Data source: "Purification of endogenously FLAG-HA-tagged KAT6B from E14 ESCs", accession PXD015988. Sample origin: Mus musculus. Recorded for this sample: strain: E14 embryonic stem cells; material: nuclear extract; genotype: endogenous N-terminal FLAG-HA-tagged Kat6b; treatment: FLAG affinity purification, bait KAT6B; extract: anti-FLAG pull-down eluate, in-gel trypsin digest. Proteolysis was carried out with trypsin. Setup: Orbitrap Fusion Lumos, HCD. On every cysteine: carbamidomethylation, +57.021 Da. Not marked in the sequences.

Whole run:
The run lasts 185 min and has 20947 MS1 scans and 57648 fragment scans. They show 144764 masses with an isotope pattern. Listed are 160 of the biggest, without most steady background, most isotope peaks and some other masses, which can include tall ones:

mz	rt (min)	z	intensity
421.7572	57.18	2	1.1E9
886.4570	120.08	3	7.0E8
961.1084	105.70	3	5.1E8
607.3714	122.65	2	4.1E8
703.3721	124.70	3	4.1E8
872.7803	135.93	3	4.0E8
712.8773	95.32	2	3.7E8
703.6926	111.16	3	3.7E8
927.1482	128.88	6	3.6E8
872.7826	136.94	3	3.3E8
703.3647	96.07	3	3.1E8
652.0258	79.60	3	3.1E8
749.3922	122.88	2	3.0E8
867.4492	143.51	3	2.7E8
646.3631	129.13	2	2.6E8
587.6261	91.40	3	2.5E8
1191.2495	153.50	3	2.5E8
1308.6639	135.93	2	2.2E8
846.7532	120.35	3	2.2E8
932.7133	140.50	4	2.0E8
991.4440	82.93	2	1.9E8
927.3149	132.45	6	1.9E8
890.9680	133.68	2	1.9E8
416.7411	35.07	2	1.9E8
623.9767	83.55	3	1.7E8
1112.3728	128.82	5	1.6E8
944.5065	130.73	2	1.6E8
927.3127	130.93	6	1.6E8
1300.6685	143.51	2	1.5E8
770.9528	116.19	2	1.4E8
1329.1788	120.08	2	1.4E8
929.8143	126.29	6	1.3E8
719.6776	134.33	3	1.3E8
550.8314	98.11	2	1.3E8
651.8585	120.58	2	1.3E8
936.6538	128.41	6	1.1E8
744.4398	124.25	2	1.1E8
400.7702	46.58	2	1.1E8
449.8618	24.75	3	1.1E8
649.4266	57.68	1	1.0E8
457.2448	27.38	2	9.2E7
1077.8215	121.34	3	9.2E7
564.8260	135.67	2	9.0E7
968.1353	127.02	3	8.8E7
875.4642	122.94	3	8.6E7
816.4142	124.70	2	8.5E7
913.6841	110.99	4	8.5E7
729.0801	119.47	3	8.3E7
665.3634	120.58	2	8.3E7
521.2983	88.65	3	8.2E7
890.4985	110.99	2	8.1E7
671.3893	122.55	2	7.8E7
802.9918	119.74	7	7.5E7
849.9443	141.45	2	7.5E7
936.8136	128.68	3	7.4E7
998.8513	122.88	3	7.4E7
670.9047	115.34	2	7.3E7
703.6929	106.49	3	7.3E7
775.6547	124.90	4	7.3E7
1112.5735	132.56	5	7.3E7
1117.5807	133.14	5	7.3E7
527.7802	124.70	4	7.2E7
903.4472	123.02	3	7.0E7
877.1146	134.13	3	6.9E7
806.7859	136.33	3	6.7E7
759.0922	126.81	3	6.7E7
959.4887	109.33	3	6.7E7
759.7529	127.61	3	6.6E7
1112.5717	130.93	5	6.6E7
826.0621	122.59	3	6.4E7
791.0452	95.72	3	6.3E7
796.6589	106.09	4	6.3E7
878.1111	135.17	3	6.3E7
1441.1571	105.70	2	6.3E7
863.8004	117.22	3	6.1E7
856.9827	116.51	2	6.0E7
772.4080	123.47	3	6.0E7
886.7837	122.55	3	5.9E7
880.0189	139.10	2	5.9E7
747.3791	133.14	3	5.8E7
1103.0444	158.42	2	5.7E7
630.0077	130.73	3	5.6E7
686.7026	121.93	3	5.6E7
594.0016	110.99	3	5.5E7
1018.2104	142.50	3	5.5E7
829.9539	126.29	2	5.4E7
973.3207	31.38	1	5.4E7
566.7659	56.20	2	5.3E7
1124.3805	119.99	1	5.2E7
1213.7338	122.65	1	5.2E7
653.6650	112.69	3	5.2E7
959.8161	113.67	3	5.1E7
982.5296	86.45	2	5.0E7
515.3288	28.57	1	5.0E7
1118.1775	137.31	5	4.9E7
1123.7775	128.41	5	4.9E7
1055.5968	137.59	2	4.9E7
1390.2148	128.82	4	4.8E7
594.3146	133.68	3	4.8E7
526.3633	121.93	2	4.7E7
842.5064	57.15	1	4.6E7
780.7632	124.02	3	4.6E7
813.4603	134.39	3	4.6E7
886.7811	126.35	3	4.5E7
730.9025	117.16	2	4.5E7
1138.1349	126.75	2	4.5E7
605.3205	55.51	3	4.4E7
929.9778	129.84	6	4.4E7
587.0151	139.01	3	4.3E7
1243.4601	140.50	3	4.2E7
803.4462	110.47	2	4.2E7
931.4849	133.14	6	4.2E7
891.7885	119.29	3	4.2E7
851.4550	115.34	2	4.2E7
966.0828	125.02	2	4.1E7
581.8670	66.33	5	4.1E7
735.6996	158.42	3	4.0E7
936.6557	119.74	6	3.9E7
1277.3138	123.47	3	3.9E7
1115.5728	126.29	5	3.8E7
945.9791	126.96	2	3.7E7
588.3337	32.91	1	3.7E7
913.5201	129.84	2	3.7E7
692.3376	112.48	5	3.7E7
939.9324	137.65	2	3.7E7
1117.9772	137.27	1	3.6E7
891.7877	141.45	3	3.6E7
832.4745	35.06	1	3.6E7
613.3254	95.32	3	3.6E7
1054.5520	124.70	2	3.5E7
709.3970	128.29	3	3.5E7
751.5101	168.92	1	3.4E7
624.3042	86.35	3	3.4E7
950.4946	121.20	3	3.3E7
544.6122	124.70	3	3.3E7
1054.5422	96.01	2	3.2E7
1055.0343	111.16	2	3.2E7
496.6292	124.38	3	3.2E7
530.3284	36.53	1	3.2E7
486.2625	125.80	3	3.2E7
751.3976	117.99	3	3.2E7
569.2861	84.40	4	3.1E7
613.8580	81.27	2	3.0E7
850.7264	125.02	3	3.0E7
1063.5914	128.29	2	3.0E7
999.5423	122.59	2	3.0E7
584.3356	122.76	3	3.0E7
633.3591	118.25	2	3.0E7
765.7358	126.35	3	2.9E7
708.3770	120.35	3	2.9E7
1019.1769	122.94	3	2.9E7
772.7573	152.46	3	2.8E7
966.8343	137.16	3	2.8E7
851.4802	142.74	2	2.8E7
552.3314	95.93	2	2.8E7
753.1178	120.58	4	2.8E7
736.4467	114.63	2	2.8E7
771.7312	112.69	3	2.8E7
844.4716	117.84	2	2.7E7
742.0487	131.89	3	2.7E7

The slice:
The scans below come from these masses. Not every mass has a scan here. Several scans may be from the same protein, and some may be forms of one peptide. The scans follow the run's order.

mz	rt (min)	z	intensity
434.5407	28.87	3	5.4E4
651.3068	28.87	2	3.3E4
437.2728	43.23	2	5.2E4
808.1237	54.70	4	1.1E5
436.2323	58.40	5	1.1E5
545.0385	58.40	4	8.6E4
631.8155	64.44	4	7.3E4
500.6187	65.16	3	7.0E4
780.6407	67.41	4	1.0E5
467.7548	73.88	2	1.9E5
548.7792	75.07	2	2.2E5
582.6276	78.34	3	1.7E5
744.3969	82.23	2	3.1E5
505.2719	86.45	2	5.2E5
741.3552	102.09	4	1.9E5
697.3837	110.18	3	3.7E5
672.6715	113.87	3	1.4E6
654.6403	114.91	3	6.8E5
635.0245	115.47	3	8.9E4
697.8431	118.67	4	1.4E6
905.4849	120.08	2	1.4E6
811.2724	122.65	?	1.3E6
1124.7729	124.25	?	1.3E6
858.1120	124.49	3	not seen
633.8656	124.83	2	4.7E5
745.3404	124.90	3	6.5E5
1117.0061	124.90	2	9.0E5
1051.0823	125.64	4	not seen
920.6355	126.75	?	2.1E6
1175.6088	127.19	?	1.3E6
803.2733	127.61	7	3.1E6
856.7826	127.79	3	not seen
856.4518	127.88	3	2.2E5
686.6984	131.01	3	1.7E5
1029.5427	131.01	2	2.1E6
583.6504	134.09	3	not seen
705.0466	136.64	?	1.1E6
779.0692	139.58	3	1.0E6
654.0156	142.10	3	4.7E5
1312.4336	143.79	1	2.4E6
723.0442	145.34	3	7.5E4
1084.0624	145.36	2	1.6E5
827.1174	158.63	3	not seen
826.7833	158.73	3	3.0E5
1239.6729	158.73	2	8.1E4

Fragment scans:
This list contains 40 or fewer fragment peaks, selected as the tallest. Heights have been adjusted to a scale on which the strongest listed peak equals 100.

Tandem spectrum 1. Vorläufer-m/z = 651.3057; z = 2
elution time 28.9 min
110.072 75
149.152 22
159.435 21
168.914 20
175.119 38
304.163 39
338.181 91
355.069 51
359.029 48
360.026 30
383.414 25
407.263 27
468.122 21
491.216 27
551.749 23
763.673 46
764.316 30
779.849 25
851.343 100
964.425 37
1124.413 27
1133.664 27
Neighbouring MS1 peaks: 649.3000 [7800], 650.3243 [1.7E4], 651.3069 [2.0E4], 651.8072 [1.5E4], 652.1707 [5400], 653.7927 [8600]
Marked peaks: 175.119 y1 | 304.163 y2 | 764.316 y8 | 851.343 y9 | 964.425 y10 | 338.181 b3 | 110.072 imm H
Rank 1: ISHLSGSGSGDER
Estimated confidence: 0.90
Source protein: RNA-binding protein 15 (Rbm15, Q0VBL3)

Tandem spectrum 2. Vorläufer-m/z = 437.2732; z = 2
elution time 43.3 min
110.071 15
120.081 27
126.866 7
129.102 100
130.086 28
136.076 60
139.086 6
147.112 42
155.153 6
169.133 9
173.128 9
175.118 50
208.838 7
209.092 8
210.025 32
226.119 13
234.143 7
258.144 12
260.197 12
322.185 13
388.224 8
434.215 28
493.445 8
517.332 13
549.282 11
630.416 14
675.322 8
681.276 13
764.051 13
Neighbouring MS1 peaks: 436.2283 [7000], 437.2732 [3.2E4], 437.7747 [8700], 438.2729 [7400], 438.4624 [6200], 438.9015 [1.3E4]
Marked peaks: 147.112 y1 | 260.197 y2 | 517.332 y5 | 630.416 y6 | 258.144 b5++ | 129.102 y1-H2O | 130.086 y1-NH3 | 226.119 b2-H2O
Rank 1: DKITGVIK
Estimated confidence: 0.90

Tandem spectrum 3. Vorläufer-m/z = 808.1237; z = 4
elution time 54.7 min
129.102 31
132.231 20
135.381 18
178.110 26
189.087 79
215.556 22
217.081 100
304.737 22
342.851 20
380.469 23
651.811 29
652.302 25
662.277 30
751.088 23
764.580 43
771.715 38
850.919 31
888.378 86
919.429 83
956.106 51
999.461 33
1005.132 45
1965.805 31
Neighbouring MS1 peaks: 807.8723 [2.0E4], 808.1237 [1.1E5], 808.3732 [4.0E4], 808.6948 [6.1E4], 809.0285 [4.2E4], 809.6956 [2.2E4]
Marked peaks: 888.378 y7 | 651.811 y12++ | 850.919 y16++ | 217.081 b2 | 999.461 y8-NH3 | 189.087 a2
Rank 1: SEEQGQQEPEKQEGLVEGAASKPEPCTER with an M+2 precursor
Estimated confidence: 0.55
Source protein: Paralemmin-3 (Palm3, A2TJV2), if the peptide is right

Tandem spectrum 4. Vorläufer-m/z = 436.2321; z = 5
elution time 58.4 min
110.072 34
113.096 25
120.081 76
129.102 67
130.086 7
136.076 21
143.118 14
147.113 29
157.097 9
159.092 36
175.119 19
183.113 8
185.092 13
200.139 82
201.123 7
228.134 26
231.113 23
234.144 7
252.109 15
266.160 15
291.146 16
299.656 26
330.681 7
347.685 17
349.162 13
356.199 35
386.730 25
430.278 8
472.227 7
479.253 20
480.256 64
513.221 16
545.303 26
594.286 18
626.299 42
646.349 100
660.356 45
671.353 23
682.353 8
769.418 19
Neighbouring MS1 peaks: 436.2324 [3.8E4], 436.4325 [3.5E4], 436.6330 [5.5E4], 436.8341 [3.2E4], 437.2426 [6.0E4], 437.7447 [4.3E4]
Marked peaks: 147.113 y1 | 234.144 y2 | 660.356 y6 | 330.681 y6++ | 671.353 y12++ | 480.256 y13+++ | 513.221 b4 | 626.299 b5 | 129.102 y1-H2O | 130.086 y1-NH3 | 110.072 imm H | 120.081 imm F
Rank 1: FNHNLLPSETVHKPELSSK
Estimated confidence: 0.90
Source protein: Tight junction protein 1 (Tjp1, P39447)

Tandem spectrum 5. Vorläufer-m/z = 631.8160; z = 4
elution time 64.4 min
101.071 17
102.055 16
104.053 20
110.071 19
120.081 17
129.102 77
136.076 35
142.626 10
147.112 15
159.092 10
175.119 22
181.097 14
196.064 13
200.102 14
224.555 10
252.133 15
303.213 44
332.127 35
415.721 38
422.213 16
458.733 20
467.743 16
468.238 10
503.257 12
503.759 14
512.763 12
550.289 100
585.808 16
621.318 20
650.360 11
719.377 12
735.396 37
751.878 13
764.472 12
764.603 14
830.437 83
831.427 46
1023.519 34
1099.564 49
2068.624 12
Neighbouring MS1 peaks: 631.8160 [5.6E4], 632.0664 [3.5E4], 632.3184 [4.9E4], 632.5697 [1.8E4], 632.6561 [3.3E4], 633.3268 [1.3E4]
Marked peaks: 175.119 y1 | 303.213 y2 | 830.437 y7 | 415.721 y7++ | 1099.564 y10 | 550.289 y10++ | 585.808 y11++ | 650.360 b6 | 1023.519 b10 | 422.213 b4-H2O | 719.377 b7-H2O | 467.743 b9-H2O++ | 503.257 b10-H2O++ | 102.055 a1 | 332.127 int(AME) | 101.071 imm Q | 104.053 imm M | 503.759 b10-H2O++ 13C
Rank 1: EGPRPLSQSAMEAAPTAPTDVDKR
Estimated confidence: 0.90
Source protein: Paralemmin-3 (Palm3, A2TJV2)

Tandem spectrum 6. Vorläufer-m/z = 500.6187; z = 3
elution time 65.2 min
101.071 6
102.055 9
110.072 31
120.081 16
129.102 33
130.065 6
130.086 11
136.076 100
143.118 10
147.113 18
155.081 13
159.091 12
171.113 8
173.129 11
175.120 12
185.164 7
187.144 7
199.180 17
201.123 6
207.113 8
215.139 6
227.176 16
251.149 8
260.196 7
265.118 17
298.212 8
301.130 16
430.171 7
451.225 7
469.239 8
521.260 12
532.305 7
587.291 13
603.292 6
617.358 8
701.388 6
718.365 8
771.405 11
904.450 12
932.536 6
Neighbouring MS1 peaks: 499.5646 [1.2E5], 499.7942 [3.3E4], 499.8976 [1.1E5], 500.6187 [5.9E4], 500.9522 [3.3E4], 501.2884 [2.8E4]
Marked peaks: 147.113 y1 | 617.358 y5 | 932.536 y8 | 155.081 b2 | 469.239 b5 | 129.102 y1-H2O | 130.086 y1-NH3 | 451.225 b5-H2O | 102.055 imm E
Rank 1: (+26)-AGVNTVTTLVENKK
Estimated confidence: 0.35
Source protein: Large ribosomal subunit protein eL8 (Rpl7a, P12970), if the peptide is right

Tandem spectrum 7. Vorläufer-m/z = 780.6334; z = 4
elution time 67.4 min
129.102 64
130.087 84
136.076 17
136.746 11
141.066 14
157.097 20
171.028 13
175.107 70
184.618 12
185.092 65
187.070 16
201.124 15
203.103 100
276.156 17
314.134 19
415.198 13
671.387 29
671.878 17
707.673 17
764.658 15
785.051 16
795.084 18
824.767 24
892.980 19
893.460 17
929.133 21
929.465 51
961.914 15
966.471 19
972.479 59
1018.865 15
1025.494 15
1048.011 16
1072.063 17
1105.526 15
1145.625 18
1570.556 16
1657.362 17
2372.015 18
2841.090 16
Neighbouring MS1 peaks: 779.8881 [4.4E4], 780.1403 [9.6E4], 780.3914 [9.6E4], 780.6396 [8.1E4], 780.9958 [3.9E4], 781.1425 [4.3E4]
Marked peaks: 276.156 y2 | 1145.625 y10 | 671.387 y12++ | 892.980 y17++ | 795.084 y22+++ | 929.133 y26+++ | 203.103 b2 | 129.102 y1-H2O | 130.087 y1-NH3 | 185.092 b2-H2O | 314.134 b3-H2O | 175.107 a2 | 187.070 int(EG) | 201.124 int(SL) | 929.465 y26+++ 13C
Rank 1: TTEGEESLEVEKGGEAEPVTTEKPLVTEK with an M+3 precursor
Estimated confidence: 0.90
Source protein: Paralemmin-3 (Palm3, A2TJV2)

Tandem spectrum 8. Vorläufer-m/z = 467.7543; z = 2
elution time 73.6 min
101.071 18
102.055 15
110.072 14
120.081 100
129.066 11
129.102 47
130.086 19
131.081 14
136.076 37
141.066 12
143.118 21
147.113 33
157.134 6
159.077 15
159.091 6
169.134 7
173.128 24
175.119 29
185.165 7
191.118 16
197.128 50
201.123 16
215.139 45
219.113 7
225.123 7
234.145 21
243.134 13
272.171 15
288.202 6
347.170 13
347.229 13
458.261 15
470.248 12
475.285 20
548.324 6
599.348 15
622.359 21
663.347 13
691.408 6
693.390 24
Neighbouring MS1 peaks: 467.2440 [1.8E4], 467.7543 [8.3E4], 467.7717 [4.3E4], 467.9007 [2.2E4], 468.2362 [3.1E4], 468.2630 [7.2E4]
Marked peaks: 175.119 y1 | 288.202 y2 | 548.324 y4 | 663.347 y5 | 159.077 b2 | 599.348 y5-CH4SO | 141.066 b2-H2O | 131.081 a2
Rank 1: ASLDLM(ox)IR
Estimated confidence: 0.90
Source protein: Wings apart-like protein homolog (Wapl, Q65Z40)

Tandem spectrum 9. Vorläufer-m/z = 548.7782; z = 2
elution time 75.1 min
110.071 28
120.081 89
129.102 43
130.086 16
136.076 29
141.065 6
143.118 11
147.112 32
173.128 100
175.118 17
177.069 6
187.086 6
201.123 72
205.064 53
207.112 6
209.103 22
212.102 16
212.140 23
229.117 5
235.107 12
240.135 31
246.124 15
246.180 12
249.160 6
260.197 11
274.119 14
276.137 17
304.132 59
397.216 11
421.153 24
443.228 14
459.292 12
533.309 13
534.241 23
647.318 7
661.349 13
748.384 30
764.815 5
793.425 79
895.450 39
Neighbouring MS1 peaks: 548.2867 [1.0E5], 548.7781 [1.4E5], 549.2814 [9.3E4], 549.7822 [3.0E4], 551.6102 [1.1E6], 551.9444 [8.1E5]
Marked peaks: 147.112 y1 | 260.197 y2 | 533.309 y4 | 793.425 y6 | 397.216 y6++ | 205.064 b2 | 304.132 b3 | 129.102 y1-H2O | 130.086 y1-NH3 | 141.065 b2-CH4SO | 240.135 b3-CH4SO | 177.069 a2 | 276.137 a3 | 421.153 int(PYC) | 647.318 int(PYCII) | 136.076 imm Y
Rank 1: M(ox)GVPYCIIK
Estimated confidence: 0.99
Source protein: Large ribosomal subunit protein eL8 (Rpl7a, P12970)

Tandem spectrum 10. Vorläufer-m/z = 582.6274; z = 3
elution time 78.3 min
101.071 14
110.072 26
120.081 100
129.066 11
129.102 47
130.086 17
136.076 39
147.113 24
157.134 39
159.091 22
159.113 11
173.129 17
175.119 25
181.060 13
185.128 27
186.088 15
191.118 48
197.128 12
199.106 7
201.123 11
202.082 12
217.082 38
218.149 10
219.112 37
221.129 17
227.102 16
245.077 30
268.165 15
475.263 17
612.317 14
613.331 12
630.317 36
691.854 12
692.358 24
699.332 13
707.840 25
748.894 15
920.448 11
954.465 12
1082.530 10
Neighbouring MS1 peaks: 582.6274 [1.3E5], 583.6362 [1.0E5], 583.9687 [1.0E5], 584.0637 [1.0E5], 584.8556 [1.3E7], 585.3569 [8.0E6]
Marked peaks: 175.119 y1 | 475.263 y4 | 612.317 y5 | 954.465 y8 | 1082.530 y9 | 707.840 y12++ | 219.112 b2 | 699.332 y12-NH3++ | 191.118 a2 | 101.071 imm Q | 110.072 imm H | 120.081 imm F
Rank 1: AFIANFQDNLHSVNR
Estimated confidence: 0.99
Source protein: Mediator of RNA polymerase II transcription subunit 27 (Med27, Q9DB40)

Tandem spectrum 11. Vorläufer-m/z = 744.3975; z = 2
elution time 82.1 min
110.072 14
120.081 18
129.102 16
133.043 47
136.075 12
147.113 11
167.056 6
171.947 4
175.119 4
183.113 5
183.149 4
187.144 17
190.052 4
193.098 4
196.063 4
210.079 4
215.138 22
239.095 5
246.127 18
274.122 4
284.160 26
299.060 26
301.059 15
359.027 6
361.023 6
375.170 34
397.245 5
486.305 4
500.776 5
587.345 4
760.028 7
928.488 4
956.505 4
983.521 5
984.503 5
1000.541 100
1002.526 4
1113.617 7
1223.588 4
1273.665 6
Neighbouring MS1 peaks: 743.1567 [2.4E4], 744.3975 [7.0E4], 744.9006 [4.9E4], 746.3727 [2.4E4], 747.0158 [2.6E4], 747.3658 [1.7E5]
Marked peaks: 175.119 y1 | 486.305 y4 | 587.345 y5 | 1000.541 y9 | 500.776 y9++ | 1113.617 y10 | 1273.665 y11 | 215.138 b2 | 375.170 b3 | 983.521 y9-NH3 | 187.144 a2 | 246.127 int(LC-CO) | 274.122 int(LC) | 133.043 imm C(cam)
Rank 1: TLCIPTNTTPTLR
Estimated confidence: 0.99
Source protein: Expressed sequence AU018091 (AU018091, E9PWS4)

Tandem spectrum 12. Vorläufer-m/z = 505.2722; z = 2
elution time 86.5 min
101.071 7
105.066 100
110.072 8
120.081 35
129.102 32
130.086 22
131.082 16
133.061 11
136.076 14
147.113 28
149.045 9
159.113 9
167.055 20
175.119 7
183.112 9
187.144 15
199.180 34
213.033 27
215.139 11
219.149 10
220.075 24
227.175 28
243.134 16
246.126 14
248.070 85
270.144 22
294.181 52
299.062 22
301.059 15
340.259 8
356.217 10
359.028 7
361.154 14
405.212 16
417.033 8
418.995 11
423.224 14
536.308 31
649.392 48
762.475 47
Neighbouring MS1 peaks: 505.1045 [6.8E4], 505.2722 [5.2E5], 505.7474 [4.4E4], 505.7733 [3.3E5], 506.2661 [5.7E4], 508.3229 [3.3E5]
Marked peaks: 147.113 y1 | 294.181 y2 | 423.224 y3 | 536.308 y4 | 649.392 y5 | 762.475 y6 | 248.070 b2 | 361.154 b3 | 129.102 y1-H2O | 130.086 y1-NH3 | 405.212 y3-H2O | 220.075 a2 | 199.180 int(II-CO) | 215.139 int(LE-CO) | 227.175 int(II) | 243.134 int(LE) | 340.259 int(IIL) | 356.217 int(ILE) | 120.081 imm F
Rank 1: SCIILEFK
Estimated confidence: 0.99
Source protein: Cleavage and polyadenylation specificity factor subunit 3 (Cpsf3, Q9QXK7)

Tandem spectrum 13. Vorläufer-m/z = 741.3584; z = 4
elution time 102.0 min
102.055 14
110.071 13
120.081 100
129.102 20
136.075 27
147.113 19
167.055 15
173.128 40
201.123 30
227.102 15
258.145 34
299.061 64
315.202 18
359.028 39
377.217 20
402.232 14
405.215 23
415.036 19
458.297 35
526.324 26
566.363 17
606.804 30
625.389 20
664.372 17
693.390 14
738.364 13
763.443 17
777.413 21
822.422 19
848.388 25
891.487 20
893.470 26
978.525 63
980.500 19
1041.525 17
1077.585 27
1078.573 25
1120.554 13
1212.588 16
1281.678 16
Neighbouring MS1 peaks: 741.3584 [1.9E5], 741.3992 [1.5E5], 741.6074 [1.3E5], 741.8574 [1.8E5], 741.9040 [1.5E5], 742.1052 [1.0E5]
Marked peaks: 147.113 y1 | 315.202 y3 | 402.232 y4 | 777.413 y7 | 1120.554 y10 | 1212.588 b11 | 606.804 b11++ | 848.388 b15++ | 129.102 y1-H2O | 201.123 y2-NH3 | 227.102 b2-NH3 | 258.145 int(TGV) | 102.055 imm E | 110.071 imm H | 120.081 imm F
Rank 1: DKENTGVLHAFPPCEFSQQFLDSPAK
Estimated confidence: 0.90
Source protein: RNA-binding protein 15 (Rbm15, Q0VBL3)

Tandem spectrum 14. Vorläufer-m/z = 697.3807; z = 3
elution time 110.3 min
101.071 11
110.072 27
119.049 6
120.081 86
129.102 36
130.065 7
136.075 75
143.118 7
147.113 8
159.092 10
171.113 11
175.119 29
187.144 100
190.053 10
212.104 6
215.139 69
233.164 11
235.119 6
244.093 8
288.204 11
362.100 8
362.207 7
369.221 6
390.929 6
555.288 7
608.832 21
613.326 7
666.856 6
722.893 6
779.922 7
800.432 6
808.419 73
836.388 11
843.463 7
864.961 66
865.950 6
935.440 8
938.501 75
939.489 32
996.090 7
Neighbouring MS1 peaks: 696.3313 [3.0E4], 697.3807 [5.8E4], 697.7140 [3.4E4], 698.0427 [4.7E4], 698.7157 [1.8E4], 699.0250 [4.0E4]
Marked peaks: 175.119 y1 | 608.832 y10++ | 722.893 y12++ | 779.922 y13++ | 808.419 y14++ | 864.961 y15++ | 938.501 y16++ | 215.139 b2 | 362.207 b3 | 187.144 a2 | 143.118 int(LG-CO) | 171.113 int(LG) | 244.093 int(EN) | 120.081 imm F
Rank 1: TLFLGNLDITVTENDLRR
Estimated confidence: 0.90
Source protein: RNA-binding protein 15 (Rbm15, Q0VBL3)

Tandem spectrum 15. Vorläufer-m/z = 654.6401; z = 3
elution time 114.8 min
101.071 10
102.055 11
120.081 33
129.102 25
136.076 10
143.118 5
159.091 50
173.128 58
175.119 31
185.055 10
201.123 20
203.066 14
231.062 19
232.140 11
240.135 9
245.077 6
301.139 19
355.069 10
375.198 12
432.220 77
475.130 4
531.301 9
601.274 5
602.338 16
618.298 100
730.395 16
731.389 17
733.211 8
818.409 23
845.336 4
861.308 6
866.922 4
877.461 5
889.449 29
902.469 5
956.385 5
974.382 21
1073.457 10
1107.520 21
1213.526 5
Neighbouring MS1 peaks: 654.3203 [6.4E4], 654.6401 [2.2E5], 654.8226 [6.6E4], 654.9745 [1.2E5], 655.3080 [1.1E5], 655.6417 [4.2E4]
Marked peaks: 175.119 y1 | 375.198 y3 | 432.220 y4 | 618.298 y5 | 731.389 y6 | 818.409 y7 | 889.449 y8 | 231.062 b2 | 475.130 b4 | 733.211 b6 | 861.308 b7 | 974.382 b8 | 1073.457 b9 | 601.274 y5-NH3 | 301.139 y5-NH3++ | 956.385 b8-H2O | 1213.526 b11-H2O | 203.066 a2 | 173.128 int(SL-CO) | 201.123 int(SL) | 245.077 int(DE) | 102.055 imm E | 159.091 imm W
Rank 1: DDEDEEKLVASLWGAER
Estimated confidence: 0.99
Source protein: Wings apart-like protein homolog (Wapl, Q65Z40)

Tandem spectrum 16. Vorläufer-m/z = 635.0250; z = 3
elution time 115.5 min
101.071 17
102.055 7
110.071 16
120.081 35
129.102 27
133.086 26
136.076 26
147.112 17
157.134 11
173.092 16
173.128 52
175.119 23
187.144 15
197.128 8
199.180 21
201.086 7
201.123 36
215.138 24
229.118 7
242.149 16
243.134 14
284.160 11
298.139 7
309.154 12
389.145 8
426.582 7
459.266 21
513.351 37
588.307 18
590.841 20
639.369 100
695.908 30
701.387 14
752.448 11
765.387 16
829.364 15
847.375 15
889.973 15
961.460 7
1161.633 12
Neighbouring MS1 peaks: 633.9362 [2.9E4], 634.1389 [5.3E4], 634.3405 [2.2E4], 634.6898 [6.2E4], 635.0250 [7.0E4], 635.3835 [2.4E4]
Marked peaks: 147.112 y1 | 1161.633 y10 | 201.123 b2 | 129.102 y1-H2O | 284.160 b3-H2O | 173.128 a2 | 101.071 imm Q | 102.055 imm E | 136.076 imm Y
Rank 1: TVTIPTQPYQEIVTALK with an M+1 precursor
Estimated confidence: 0.60
Source protein: Wings apart-like protein homolog (Wapl, Q65Z40), if the peptide is right

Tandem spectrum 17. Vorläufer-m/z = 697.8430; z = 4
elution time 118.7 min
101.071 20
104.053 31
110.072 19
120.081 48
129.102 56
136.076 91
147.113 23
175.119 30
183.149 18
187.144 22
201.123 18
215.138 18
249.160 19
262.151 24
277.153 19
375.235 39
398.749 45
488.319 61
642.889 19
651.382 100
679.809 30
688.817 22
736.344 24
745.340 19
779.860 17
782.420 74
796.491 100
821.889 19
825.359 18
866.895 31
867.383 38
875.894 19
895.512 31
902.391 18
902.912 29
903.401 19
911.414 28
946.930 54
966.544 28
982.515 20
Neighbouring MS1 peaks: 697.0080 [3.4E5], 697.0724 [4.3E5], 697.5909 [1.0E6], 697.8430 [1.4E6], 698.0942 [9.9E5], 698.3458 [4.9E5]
Marked peaks: 175.119 y1 | 262.151 y2 | 375.235 y3 | 488.319 y4 | 651.382 y5 | 782.420 y6 | 895.512 y7 | 966.544 y8 | 215.138 b2 | 688.817 b12++ | 875.894 b15++ | 911.414 b16++ | 946.930 b17++ | 679.809 b12-H2O++ | 736.344 b13-H2O++ | 866.895 b15-H2O++ | 867.383 b15-NH3++ | 187.144 a2 | 201.123 int(LS) | 249.160 int(YI-CO) | 277.153 int(YI) | 101.071 imm Q | 104.053 imm M | 110.072 imm H | 136.076 imm Y
Rank 1: TLDDSQHHQNLSLCTAALMYILSR with an M+1 precursor
Estimated confidence: 0.99
Source protein: Wings apart-like protein homolog (Wapl, Q65Z40)

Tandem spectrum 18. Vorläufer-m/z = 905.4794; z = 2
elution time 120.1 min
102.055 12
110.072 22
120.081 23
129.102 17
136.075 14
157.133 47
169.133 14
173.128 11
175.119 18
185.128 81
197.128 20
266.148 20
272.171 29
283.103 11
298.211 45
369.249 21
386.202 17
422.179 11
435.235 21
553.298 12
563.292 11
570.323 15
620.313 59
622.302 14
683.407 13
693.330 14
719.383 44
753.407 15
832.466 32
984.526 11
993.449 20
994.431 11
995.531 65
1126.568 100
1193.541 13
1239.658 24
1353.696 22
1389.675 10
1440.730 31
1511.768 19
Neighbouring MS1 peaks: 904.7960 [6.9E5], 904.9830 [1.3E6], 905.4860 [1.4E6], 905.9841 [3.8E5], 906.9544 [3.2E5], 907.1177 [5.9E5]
Marked peaks: 620.313 y10++ | 386.202 b3 | 570.323 b5 | 683.407 b6 | 129.102 y1-H2O | 553.298 b5-NH3 | 298.211 int(ALL) | 102.055 imm E | 110.072 imm H
Rank 1: QEKALLEEIERHGEK with an M+1 precursor
Estimated confidence: 0.50
Source protein: Plectin (Plec, Q9QXS1), if the peptide is right

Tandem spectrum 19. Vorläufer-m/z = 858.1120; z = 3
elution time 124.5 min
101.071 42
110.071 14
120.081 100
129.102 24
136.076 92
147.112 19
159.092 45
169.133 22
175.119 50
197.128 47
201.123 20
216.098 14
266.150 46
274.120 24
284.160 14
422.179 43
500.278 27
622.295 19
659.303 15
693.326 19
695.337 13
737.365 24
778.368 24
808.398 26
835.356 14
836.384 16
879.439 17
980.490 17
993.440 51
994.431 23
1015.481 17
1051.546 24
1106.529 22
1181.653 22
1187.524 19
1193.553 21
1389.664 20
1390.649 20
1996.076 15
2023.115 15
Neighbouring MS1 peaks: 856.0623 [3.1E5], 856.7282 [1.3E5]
Marked peaks: no assignments
Rank 1: unidentified

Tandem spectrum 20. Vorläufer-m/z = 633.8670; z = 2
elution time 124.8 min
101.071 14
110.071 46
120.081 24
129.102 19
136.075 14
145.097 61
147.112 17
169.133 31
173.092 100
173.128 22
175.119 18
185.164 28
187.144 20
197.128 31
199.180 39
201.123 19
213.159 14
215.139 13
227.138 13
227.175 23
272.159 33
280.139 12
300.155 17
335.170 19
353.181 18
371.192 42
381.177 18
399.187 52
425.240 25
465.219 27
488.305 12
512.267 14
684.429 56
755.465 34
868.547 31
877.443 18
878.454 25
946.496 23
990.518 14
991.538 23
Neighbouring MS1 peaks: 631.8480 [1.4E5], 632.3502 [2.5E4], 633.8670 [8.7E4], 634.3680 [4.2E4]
Marked peaks: 147.112 y1 | 488.305 y4 | 684.429 y6 | 755.465 y7 | 868.547 y8 | 399.187 b4 | 512.267 b5 | 129.102 y1-H2O | 381.177 b4-H2O | 990.518 b10-NH3 | 371.192 a4 | 425.240 int(PVID) | 101.071 imm Q
Rank 1: (pyro)-QSTVLAPVIDLK
Estimated confidence: 0.90
Source protein: Splicing factor 45 (Rbm17, Q8JZX4)

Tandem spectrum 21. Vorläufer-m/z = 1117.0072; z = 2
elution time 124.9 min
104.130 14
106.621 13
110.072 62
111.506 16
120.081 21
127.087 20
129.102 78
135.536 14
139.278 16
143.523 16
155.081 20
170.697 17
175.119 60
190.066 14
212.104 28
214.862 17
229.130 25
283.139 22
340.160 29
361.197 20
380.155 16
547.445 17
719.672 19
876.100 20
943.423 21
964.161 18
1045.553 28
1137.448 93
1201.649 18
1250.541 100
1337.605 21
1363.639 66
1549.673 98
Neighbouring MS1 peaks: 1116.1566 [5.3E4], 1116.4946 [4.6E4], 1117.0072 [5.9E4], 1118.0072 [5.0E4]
Marked peaks: 175.119 y1 | 361.197 y2 | 1137.448 y8 | 1250.541 y9 | 1363.639 y10 | 155.081 b2 | 212.104 b3 | 340.160 b4 | 380.155 b5-NH3 | 127.087 a2 | 283.139 int(PGQ)
Rank 1: GPGQGTWWLLCQTEEEWR
Estimated confidence: 0.90
Source protein: Chromatin remodeling regulator CECR2 (Cecr2, E9Q2Z1)

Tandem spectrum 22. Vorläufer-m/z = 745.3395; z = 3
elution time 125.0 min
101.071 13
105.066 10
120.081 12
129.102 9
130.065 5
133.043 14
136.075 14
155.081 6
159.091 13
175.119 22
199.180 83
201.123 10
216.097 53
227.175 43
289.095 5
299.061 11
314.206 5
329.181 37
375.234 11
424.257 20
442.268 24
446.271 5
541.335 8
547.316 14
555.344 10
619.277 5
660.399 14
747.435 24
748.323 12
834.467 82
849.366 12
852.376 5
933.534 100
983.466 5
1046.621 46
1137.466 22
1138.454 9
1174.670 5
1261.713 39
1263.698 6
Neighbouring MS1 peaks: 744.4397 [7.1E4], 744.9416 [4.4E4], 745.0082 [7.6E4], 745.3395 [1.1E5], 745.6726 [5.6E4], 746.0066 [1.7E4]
Marked peaks: 175.119 y1 | 619.277 y4 | 748.323 y5 | 849.366 y6 | 1137.466 y8 | 155.081 b2 | 983.466 b9 | 852.376 b8-H2O | 101.071 imm Q | 133.043 imm C(cam) | 159.091 imm W
Rank 1: GPGQGTWWLLCQTEEEWR with an M+1 precursor
Estimated confidence: 0.90
Source protein: Chromatin remodeling regulator CECR2 (Cecr2, E9Q2Z1)

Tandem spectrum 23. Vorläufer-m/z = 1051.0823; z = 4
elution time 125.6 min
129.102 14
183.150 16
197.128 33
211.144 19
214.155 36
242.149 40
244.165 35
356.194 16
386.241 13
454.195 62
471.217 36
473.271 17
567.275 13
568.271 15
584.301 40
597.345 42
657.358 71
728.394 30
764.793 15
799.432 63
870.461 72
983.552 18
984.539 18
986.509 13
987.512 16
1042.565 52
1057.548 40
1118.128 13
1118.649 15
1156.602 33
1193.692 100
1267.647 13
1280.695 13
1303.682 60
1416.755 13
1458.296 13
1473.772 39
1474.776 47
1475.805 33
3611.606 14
Marked peaks: 657.358 y6 | 728.394 y7 | 799.432 y8 | 870.461 y9 | 983.552 y10 | 1193.692 y12 | 597.345 y12++ | 1118.128 y21++ | 1458.296 y27++ | 242.149 b2 | 356.194 b3 | 471.217 b4 | 584.301 b5 | 129.102 y1-H2O | 454.195 b4-NH3 | 567.275 b5-NH3 | 1267.647 b12-NH3 | 214.155 a2 | 183.150 int(LP-CO) | 197.128 int(PV) | 211.144 int(LP)
Rank 1: QLNDILTNSSVVIQNPVEPPKKDYSLLPLLAAAPQVGEK with an M+2 precursor
Estimated confidence: 0.80
Alternative assignments: QLNDILTN(deam)SSVVIQNPVEPPKKDYSLLPLLAAAPQVGEK with an M+1 precursor - 0.05
A deamidated peptide is hard to tell from a heavier isotope of the unmodified one.
Source protein: Coilin (Coil, Q5SU73)

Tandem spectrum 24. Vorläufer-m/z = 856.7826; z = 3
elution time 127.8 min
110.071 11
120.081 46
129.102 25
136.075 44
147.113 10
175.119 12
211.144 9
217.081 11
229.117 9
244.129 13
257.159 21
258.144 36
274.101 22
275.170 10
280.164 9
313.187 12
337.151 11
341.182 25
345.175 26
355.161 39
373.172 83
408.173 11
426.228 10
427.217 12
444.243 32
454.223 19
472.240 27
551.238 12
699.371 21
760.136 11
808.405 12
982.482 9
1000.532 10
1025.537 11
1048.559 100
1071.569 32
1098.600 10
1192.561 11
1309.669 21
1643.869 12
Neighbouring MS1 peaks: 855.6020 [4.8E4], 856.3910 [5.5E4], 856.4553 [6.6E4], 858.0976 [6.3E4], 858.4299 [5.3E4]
Marked peaks: 147.113 y1 | 275.170 y2 | 1071.569 y9 | 1309.669 y11 | 1048.559 y19++ | 244.129 b3 | 373.172 b4 | 472.240 b5 | 257.159 y2-H2O | 258.144 y2-NH3 | 355.161 b4-H2O | 454.223 b5-H2O | 129.102 a2 | 345.175 a4 | 444.243 a5 | 217.081 int(SE) | 229.117 int(EV) | 274.101 int(GSE) | 341.182 int(VPGS) | 110.071 imm H | 120.081 imm F
Rank 1: VGSEVPGSVISFVTHPWDVSLVQK with an M+1 precursor
Estimated confidence: 0.85
Source protein: Probable ATP-dependent RNA helicase DDX28 (Ddx28, Q9CWT6)

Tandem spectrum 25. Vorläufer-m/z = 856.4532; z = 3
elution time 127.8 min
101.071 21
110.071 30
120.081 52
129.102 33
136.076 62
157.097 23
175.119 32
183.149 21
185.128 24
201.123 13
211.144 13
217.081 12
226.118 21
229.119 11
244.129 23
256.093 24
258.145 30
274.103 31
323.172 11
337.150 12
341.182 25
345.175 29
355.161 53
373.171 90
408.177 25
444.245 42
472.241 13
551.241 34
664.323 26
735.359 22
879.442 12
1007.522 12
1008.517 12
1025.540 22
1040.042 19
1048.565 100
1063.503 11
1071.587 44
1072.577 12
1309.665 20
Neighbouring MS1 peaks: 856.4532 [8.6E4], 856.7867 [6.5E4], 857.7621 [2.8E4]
Marked peaks: 1071.587 y9 | 1048.565 y19++ | 157.097 b2 | 244.129 b3 | 373.171 b4 | 472.241 b5 | 258.145 y2-NH3 | 1040.042 y19-NH3++ | 226.118 b3-H2O | 355.161 b4-H2O | 129.102 a2 | 345.175 a4 | 444.245 a5 | 201.123 int(IS) | 217.081 int(SE) | 229.119 int(EV) | 256.093 int(GSE-H2O) | 274.103 int(GSE) | 341.182 int(VPGS) | 101.071 imm Q | 110.071 imm H | 120.081 imm F
Rank 1: VGSEVPGSVISFVTHPWDVSLVQK
Estimated confidence: 0.90
Source protein: Probable ATP-dependent RNA helicase DDX28 (Ddx28, Q9CWT6)

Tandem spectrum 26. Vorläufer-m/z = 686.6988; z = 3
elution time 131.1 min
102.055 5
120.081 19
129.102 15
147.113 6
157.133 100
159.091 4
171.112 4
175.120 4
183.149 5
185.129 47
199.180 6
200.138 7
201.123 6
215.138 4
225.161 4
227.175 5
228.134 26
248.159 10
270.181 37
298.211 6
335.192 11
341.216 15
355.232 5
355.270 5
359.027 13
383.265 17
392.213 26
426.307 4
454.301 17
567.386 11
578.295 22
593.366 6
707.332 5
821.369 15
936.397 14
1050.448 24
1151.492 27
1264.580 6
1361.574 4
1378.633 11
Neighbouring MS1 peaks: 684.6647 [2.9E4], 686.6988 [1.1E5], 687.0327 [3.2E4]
Marked peaks: 147.113 y1 | 248.159 y2 | 335.192 y3 | 392.213 y4 | 578.295 y5 | 707.332 y6 | 821.369 y7 | 936.397 y8 | 1050.448 y9 | 1151.492 y10 | 1264.580 y11 | 1378.633 y12 | 185.129 b2 | 298.211 b3 | 355.232 b4 | 454.301 b5 | 567.386 b6 | 129.102 y1-H2O | 1361.574 y12-NH3 | 157.133 a2 | 426.307 a5 | 171.112 int(IG) | 199.180 int(II-CO) | 200.138 int(LN-CO) | 215.138 int(LT) | 227.175 int(II) | 228.134 int(LN) | 270.181 int(IGV) | 341.216 int(LLN) | 383.265 int(IIGV) | 102.055 imm E | 159.091 imm W
Rank 1: AIIGVLLNLTNDNEWGSTK
Estimated confidence: 0.99
Source protein: Wings apart-like protein homolog (Wapl, Q65Z40)

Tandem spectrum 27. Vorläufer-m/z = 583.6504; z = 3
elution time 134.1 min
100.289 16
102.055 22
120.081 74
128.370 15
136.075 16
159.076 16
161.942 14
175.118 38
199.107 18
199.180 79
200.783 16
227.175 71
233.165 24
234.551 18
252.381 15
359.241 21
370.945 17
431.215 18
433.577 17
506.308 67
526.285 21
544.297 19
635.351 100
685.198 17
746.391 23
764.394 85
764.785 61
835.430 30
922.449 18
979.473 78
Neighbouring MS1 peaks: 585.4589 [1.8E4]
Marked peaks: 175.118 y1 | 359.241 y3 | 506.308 y4 | 635.351 y5 | 764.394 y6 | 835.430 y7 | 227.175 b2 | 544.297 b5 | 526.285 b5-H2O | 199.180 a2 | 159.076 int(SA) | 431.215 int(LTSE) | 102.055 imm E | 120.081 imm F
Rank 1: LLTSEILGSAEEFLAR
Estimated confidence: 0.99
Source protein: Centrosomal protein 192 (Cep192, E9Q4Y4)

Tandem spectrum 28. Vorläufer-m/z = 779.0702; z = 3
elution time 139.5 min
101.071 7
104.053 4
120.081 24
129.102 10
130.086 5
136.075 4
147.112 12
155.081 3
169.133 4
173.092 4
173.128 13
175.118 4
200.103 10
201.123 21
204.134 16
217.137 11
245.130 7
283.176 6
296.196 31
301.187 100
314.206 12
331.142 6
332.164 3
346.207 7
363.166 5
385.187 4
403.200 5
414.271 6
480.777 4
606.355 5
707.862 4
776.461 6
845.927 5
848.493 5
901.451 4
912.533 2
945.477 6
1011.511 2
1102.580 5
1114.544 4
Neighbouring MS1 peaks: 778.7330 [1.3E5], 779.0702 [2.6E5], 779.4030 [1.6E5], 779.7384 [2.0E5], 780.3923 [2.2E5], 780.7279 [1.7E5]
Marked peaks: 147.112 y1 | 204.134 y2 | 301.187 y3 | 414.271 y4 | 912.533 y8 | 707.862 y12++ | 845.927 y14++ | 945.477 y16++ | 201.123 b2 | 314.206 b3 | 129.102 y1-H2O | 130.086 y1-NH3 | 283.176 y3-H2O | 296.196 b3-H2O | 901.451 b15-H2O++ | 173.128 a2 | 155.081 int(PG) | 200.103 int(AQ) | 217.137 int(IM-CO) | 245.130 int(IM) | 331.142 int(MAQ) | 332.164 int(SIM) | 363.166 int(AQY) | 403.200 int(SIMA) | 101.071 imm Q | 104.053 imm M | 120.081 imm F | 136.075 imm Y
Rank 1: LSIMAQYLCNVEHLFTIPGK with an M+1 precursor
Estimated confidence: 0.99
Source protein: Dimethyladenosine transferase 1, mitochondrial (Tfb1m, Q8JZM0)

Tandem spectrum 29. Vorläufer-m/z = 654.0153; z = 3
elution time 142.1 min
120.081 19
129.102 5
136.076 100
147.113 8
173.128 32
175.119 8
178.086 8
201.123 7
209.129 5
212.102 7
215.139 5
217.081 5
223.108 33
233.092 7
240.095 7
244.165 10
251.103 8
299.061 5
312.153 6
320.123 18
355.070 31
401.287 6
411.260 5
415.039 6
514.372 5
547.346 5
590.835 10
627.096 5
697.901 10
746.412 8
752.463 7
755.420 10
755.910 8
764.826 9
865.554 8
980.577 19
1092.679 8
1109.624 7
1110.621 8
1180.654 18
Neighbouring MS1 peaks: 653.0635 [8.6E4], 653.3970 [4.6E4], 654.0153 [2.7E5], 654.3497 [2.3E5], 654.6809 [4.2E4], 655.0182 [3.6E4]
Marked peaks: 175.119 y1 | 401.287 y3 | 514.372 y4 | 752.463 y6 | 865.554 y7 | 980.577 y8 | 1109.624 y9 | 1180.654 y10 | 590.835 y10++ | 697.901 y12++ | 755.420 y13++ | 251.103 b2 | 746.412 y13-H2O++ | 233.092 b2-H2O | 320.123 b3-H2O | 223.108 a2 | 173.128 int(SI-CO) | 201.123 int(SI) | 215.139 int(TL) | 217.081 int(DT) | 136.076 imm Y | 1110.621 y9 13C
Rank 1: YSSIDTLAEDLTHLLIR
Estimated confidence: 0.99
Source protein: Mitoguardin 1 (Miga1, Q4QQM5)

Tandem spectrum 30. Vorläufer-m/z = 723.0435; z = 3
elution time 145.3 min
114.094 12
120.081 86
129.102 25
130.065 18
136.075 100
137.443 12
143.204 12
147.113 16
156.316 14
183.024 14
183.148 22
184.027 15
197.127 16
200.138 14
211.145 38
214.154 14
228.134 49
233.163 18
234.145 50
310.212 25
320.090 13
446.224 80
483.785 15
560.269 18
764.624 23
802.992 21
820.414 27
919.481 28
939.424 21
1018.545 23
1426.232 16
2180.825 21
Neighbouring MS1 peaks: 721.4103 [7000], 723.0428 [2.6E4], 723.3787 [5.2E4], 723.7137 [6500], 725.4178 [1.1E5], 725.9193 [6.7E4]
Marked peaks: 147.113 y1 | 234.145 y2 | 446.224 y4 | 560.269 y5 | 820.414 y7 | 919.481 y8 | 1018.545 y9 | 228.134 b2 | 939.424 b7 | 129.102 y1-H2O | 200.138 a2 | 183.148 int(PI-CO) | 211.145 int(PI) | 310.212 int(PIV) | 120.081 imm F | 136.075 imm Y
Rank 1: LNYAQWYPIVVFLNPDSK
Estimated confidence: 0.99
Source protein: Tight junction protein 1 (Tjp1, P39447)

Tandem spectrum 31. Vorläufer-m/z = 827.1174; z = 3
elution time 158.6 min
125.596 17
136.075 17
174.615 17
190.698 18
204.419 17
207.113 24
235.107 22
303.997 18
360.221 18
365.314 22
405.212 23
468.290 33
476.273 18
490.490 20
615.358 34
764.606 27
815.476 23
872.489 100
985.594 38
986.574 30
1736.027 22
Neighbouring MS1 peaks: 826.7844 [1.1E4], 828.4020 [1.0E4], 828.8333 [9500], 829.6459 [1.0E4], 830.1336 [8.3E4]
Marked peaks: 468.290 y4 | 615.358 y5 | 815.476 y7 | 872.489 y8 | 235.107 b2 | 405.212 b4 | 207.113 a2 | 136.075 imm Y
Rank 1: YAVAVGTLCALSSSLIGSIFPVPR with an M+1 precursor
Estimated confidence: 0.90
Source protein: Expressed sequence AU018091 (AU018091, E9PWS4)

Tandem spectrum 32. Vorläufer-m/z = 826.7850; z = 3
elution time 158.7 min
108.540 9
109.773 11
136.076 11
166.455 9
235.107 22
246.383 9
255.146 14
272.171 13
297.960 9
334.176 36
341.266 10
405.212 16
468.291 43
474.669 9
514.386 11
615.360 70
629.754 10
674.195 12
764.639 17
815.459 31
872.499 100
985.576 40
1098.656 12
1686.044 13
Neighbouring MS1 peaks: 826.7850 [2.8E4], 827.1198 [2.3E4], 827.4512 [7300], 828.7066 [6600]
Marked peaks: 272.171 y2 | 468.291 y4 | 615.360 y5 | 872.499 y8 | 985.576 y9 | 1098.656 y10 | 235.107 b2 | 334.176 b3 | 405.212 b4 | 255.146 y2-NH3 | 136.076 imm Y
Rank 1: YAVAVGTLCALSSSLIGSIFPVPR
Estimated confidence: 0.90
Source protein: Expressed sequence AU018091 (AU018091, E9PWS4)

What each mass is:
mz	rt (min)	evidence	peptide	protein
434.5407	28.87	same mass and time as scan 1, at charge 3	ISHLSGSGSGDER	Rbm15
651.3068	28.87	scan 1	ISHLSGSGSGDER	Rbm15
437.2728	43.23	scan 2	DKITGVIK	-
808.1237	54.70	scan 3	SEEQGQQEPEKQEGLVEGAASKPEPCTER with an M+2 precursor (uncertain)	Palm3, if the peptide is right
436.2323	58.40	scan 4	FNHNLLPSETVHKPELSSK	Tjp1
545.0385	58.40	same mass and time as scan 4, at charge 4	FNHNLLPSETVHKPELSSK	Tjp1
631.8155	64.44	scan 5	EGPRPLSQSAMEAAPTAPTDVDKR	Palm3
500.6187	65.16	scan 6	(+26)-AGVNTVTTLVENKK (only a guess)	Rpl7a, if the peptide is right
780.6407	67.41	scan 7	TTEGEESLEVEKGGEAEPVTTEKPLVTEK with an M+3 precursor	Palm3
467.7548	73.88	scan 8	ASLDLM(ox)IR	Wapl
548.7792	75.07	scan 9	M(ox)GVPYCIIK	Rpl7a
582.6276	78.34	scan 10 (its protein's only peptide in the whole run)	AFIANFQDNLHSVNR	Med27 (rests on one peptide)
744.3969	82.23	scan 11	TLCIPTNTTPTLR	Expressed sequence AU018091 (E9PWS4)
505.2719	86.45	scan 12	SCIILEFK	Cpsf3
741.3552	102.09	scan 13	DKENTGVLHAFPPCEFSQQFLDSPAK	Rbm15
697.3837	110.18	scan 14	TLFLGNLDITVTENDLRR	Rbm15
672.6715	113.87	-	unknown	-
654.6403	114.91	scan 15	DDEDEEKLVASLWGAER	Wapl
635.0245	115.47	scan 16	TVTIPTQPYQEIVTALK with an M+1 precursor (uncertain)	Wapl, if the peptide is right
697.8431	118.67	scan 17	TLDDSQHHQNLSLCTAALMYILSR with an M+1 precursor	Wapl
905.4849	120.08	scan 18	QEKALLEEIERHGEK with an M+1 precursor (only a guess)	Plec, if the peptide is right
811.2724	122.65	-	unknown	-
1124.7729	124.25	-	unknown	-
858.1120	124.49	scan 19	unknown	-
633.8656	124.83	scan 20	(pyro)-QSTVLAPVIDLK	Rbm17
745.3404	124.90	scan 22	GPGQGTWWLLCQTEEEWR with an M+1 precursor	Cecr2
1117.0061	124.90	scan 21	GPGQGTWWLLCQTEEEWR	Cecr2
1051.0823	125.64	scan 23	QLNDILTNSSVVIQNPVEPPKKDYSLLPLLAAAPQVGEK with an M+2 precursor (uncertain)	Coil
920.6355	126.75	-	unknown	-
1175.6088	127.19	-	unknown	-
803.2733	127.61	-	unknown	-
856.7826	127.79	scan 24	VGSEVPGSVISFVTHPWDVSLVQK with an M+1 precursor	Ddx28
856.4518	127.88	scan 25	VGSEVPGSVISFVTHPWDVSLVQK	Ddx28
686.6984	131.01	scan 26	AIIGVLLNLTNDNEWGSTK	Wapl
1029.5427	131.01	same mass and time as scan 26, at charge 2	AIIGVLLNLTNDNEWGSTK	Wapl
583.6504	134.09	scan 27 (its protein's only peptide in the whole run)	LLTSEILGSAEEFLAR	Cep192 (rests on one peptide)
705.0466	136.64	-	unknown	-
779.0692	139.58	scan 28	LSIMAQYLCNVEHLFTIPGK with an M+1 precursor	Tfb1m
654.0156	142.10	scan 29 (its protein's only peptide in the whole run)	YSSIDTLAEDLTHLLIR	Miga1 (rests on one peptide)
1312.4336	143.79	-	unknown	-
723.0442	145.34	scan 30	LNYAQWYPIVVFLNPDSK	Tjp1
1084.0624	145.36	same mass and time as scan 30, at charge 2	LNYAQWYPIVVFLNPDSK	Tjp1
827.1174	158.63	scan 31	YAVAVGTLCALSSSLIGSIFPVPR with an M+1 precursor	Expressed sequence AU018091 (E9PWS4)
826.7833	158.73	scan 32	YAVAVGTLCALSSSLIGSIFPVPR	Expressed sequence AU018091 (E9PWS4)
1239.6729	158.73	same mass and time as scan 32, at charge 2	YAVAVGTLCALSSSLIGSIFPVPR	Expressed sequence AU018091 (E9PWS4)

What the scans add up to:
- Scans 1, 13 and 14: 3 peptides of RNA-binding protein 15 (Rbm15, Q0VBL3). These scans cover residues 203-215, 374-391 and 914-939 of its 962 residues.
- Scans 4 and 30: 2 peptides of Tight junction protein 1 (Tjp1, P39447). These scans cover residues 716-733 and 1545-1563 of its 1745 residues.
- Scans 5 and 7: 2 peptides of Paralemmin-3 (Palm3, A2TJV2). These scans cover residues 133-156 and 470-498 of its 734 residues. Scan 3 may belong here too.
- Scans 8, 15, 17 and 26: 4 peptides of Wings apart-like protein homolog (Wapl, Q65Z40). These scans cover residues 715-738, 748-755, 847-863 and 942-960 of its 1200 residues. Scan 16 may belong here too.
- Scans 11, 31 and 32: 2 peptides of Expressed sequence AU018091 (AU018091, E9PWS4). These scans cover residues 385-408 and 525-537 of its 684 residues.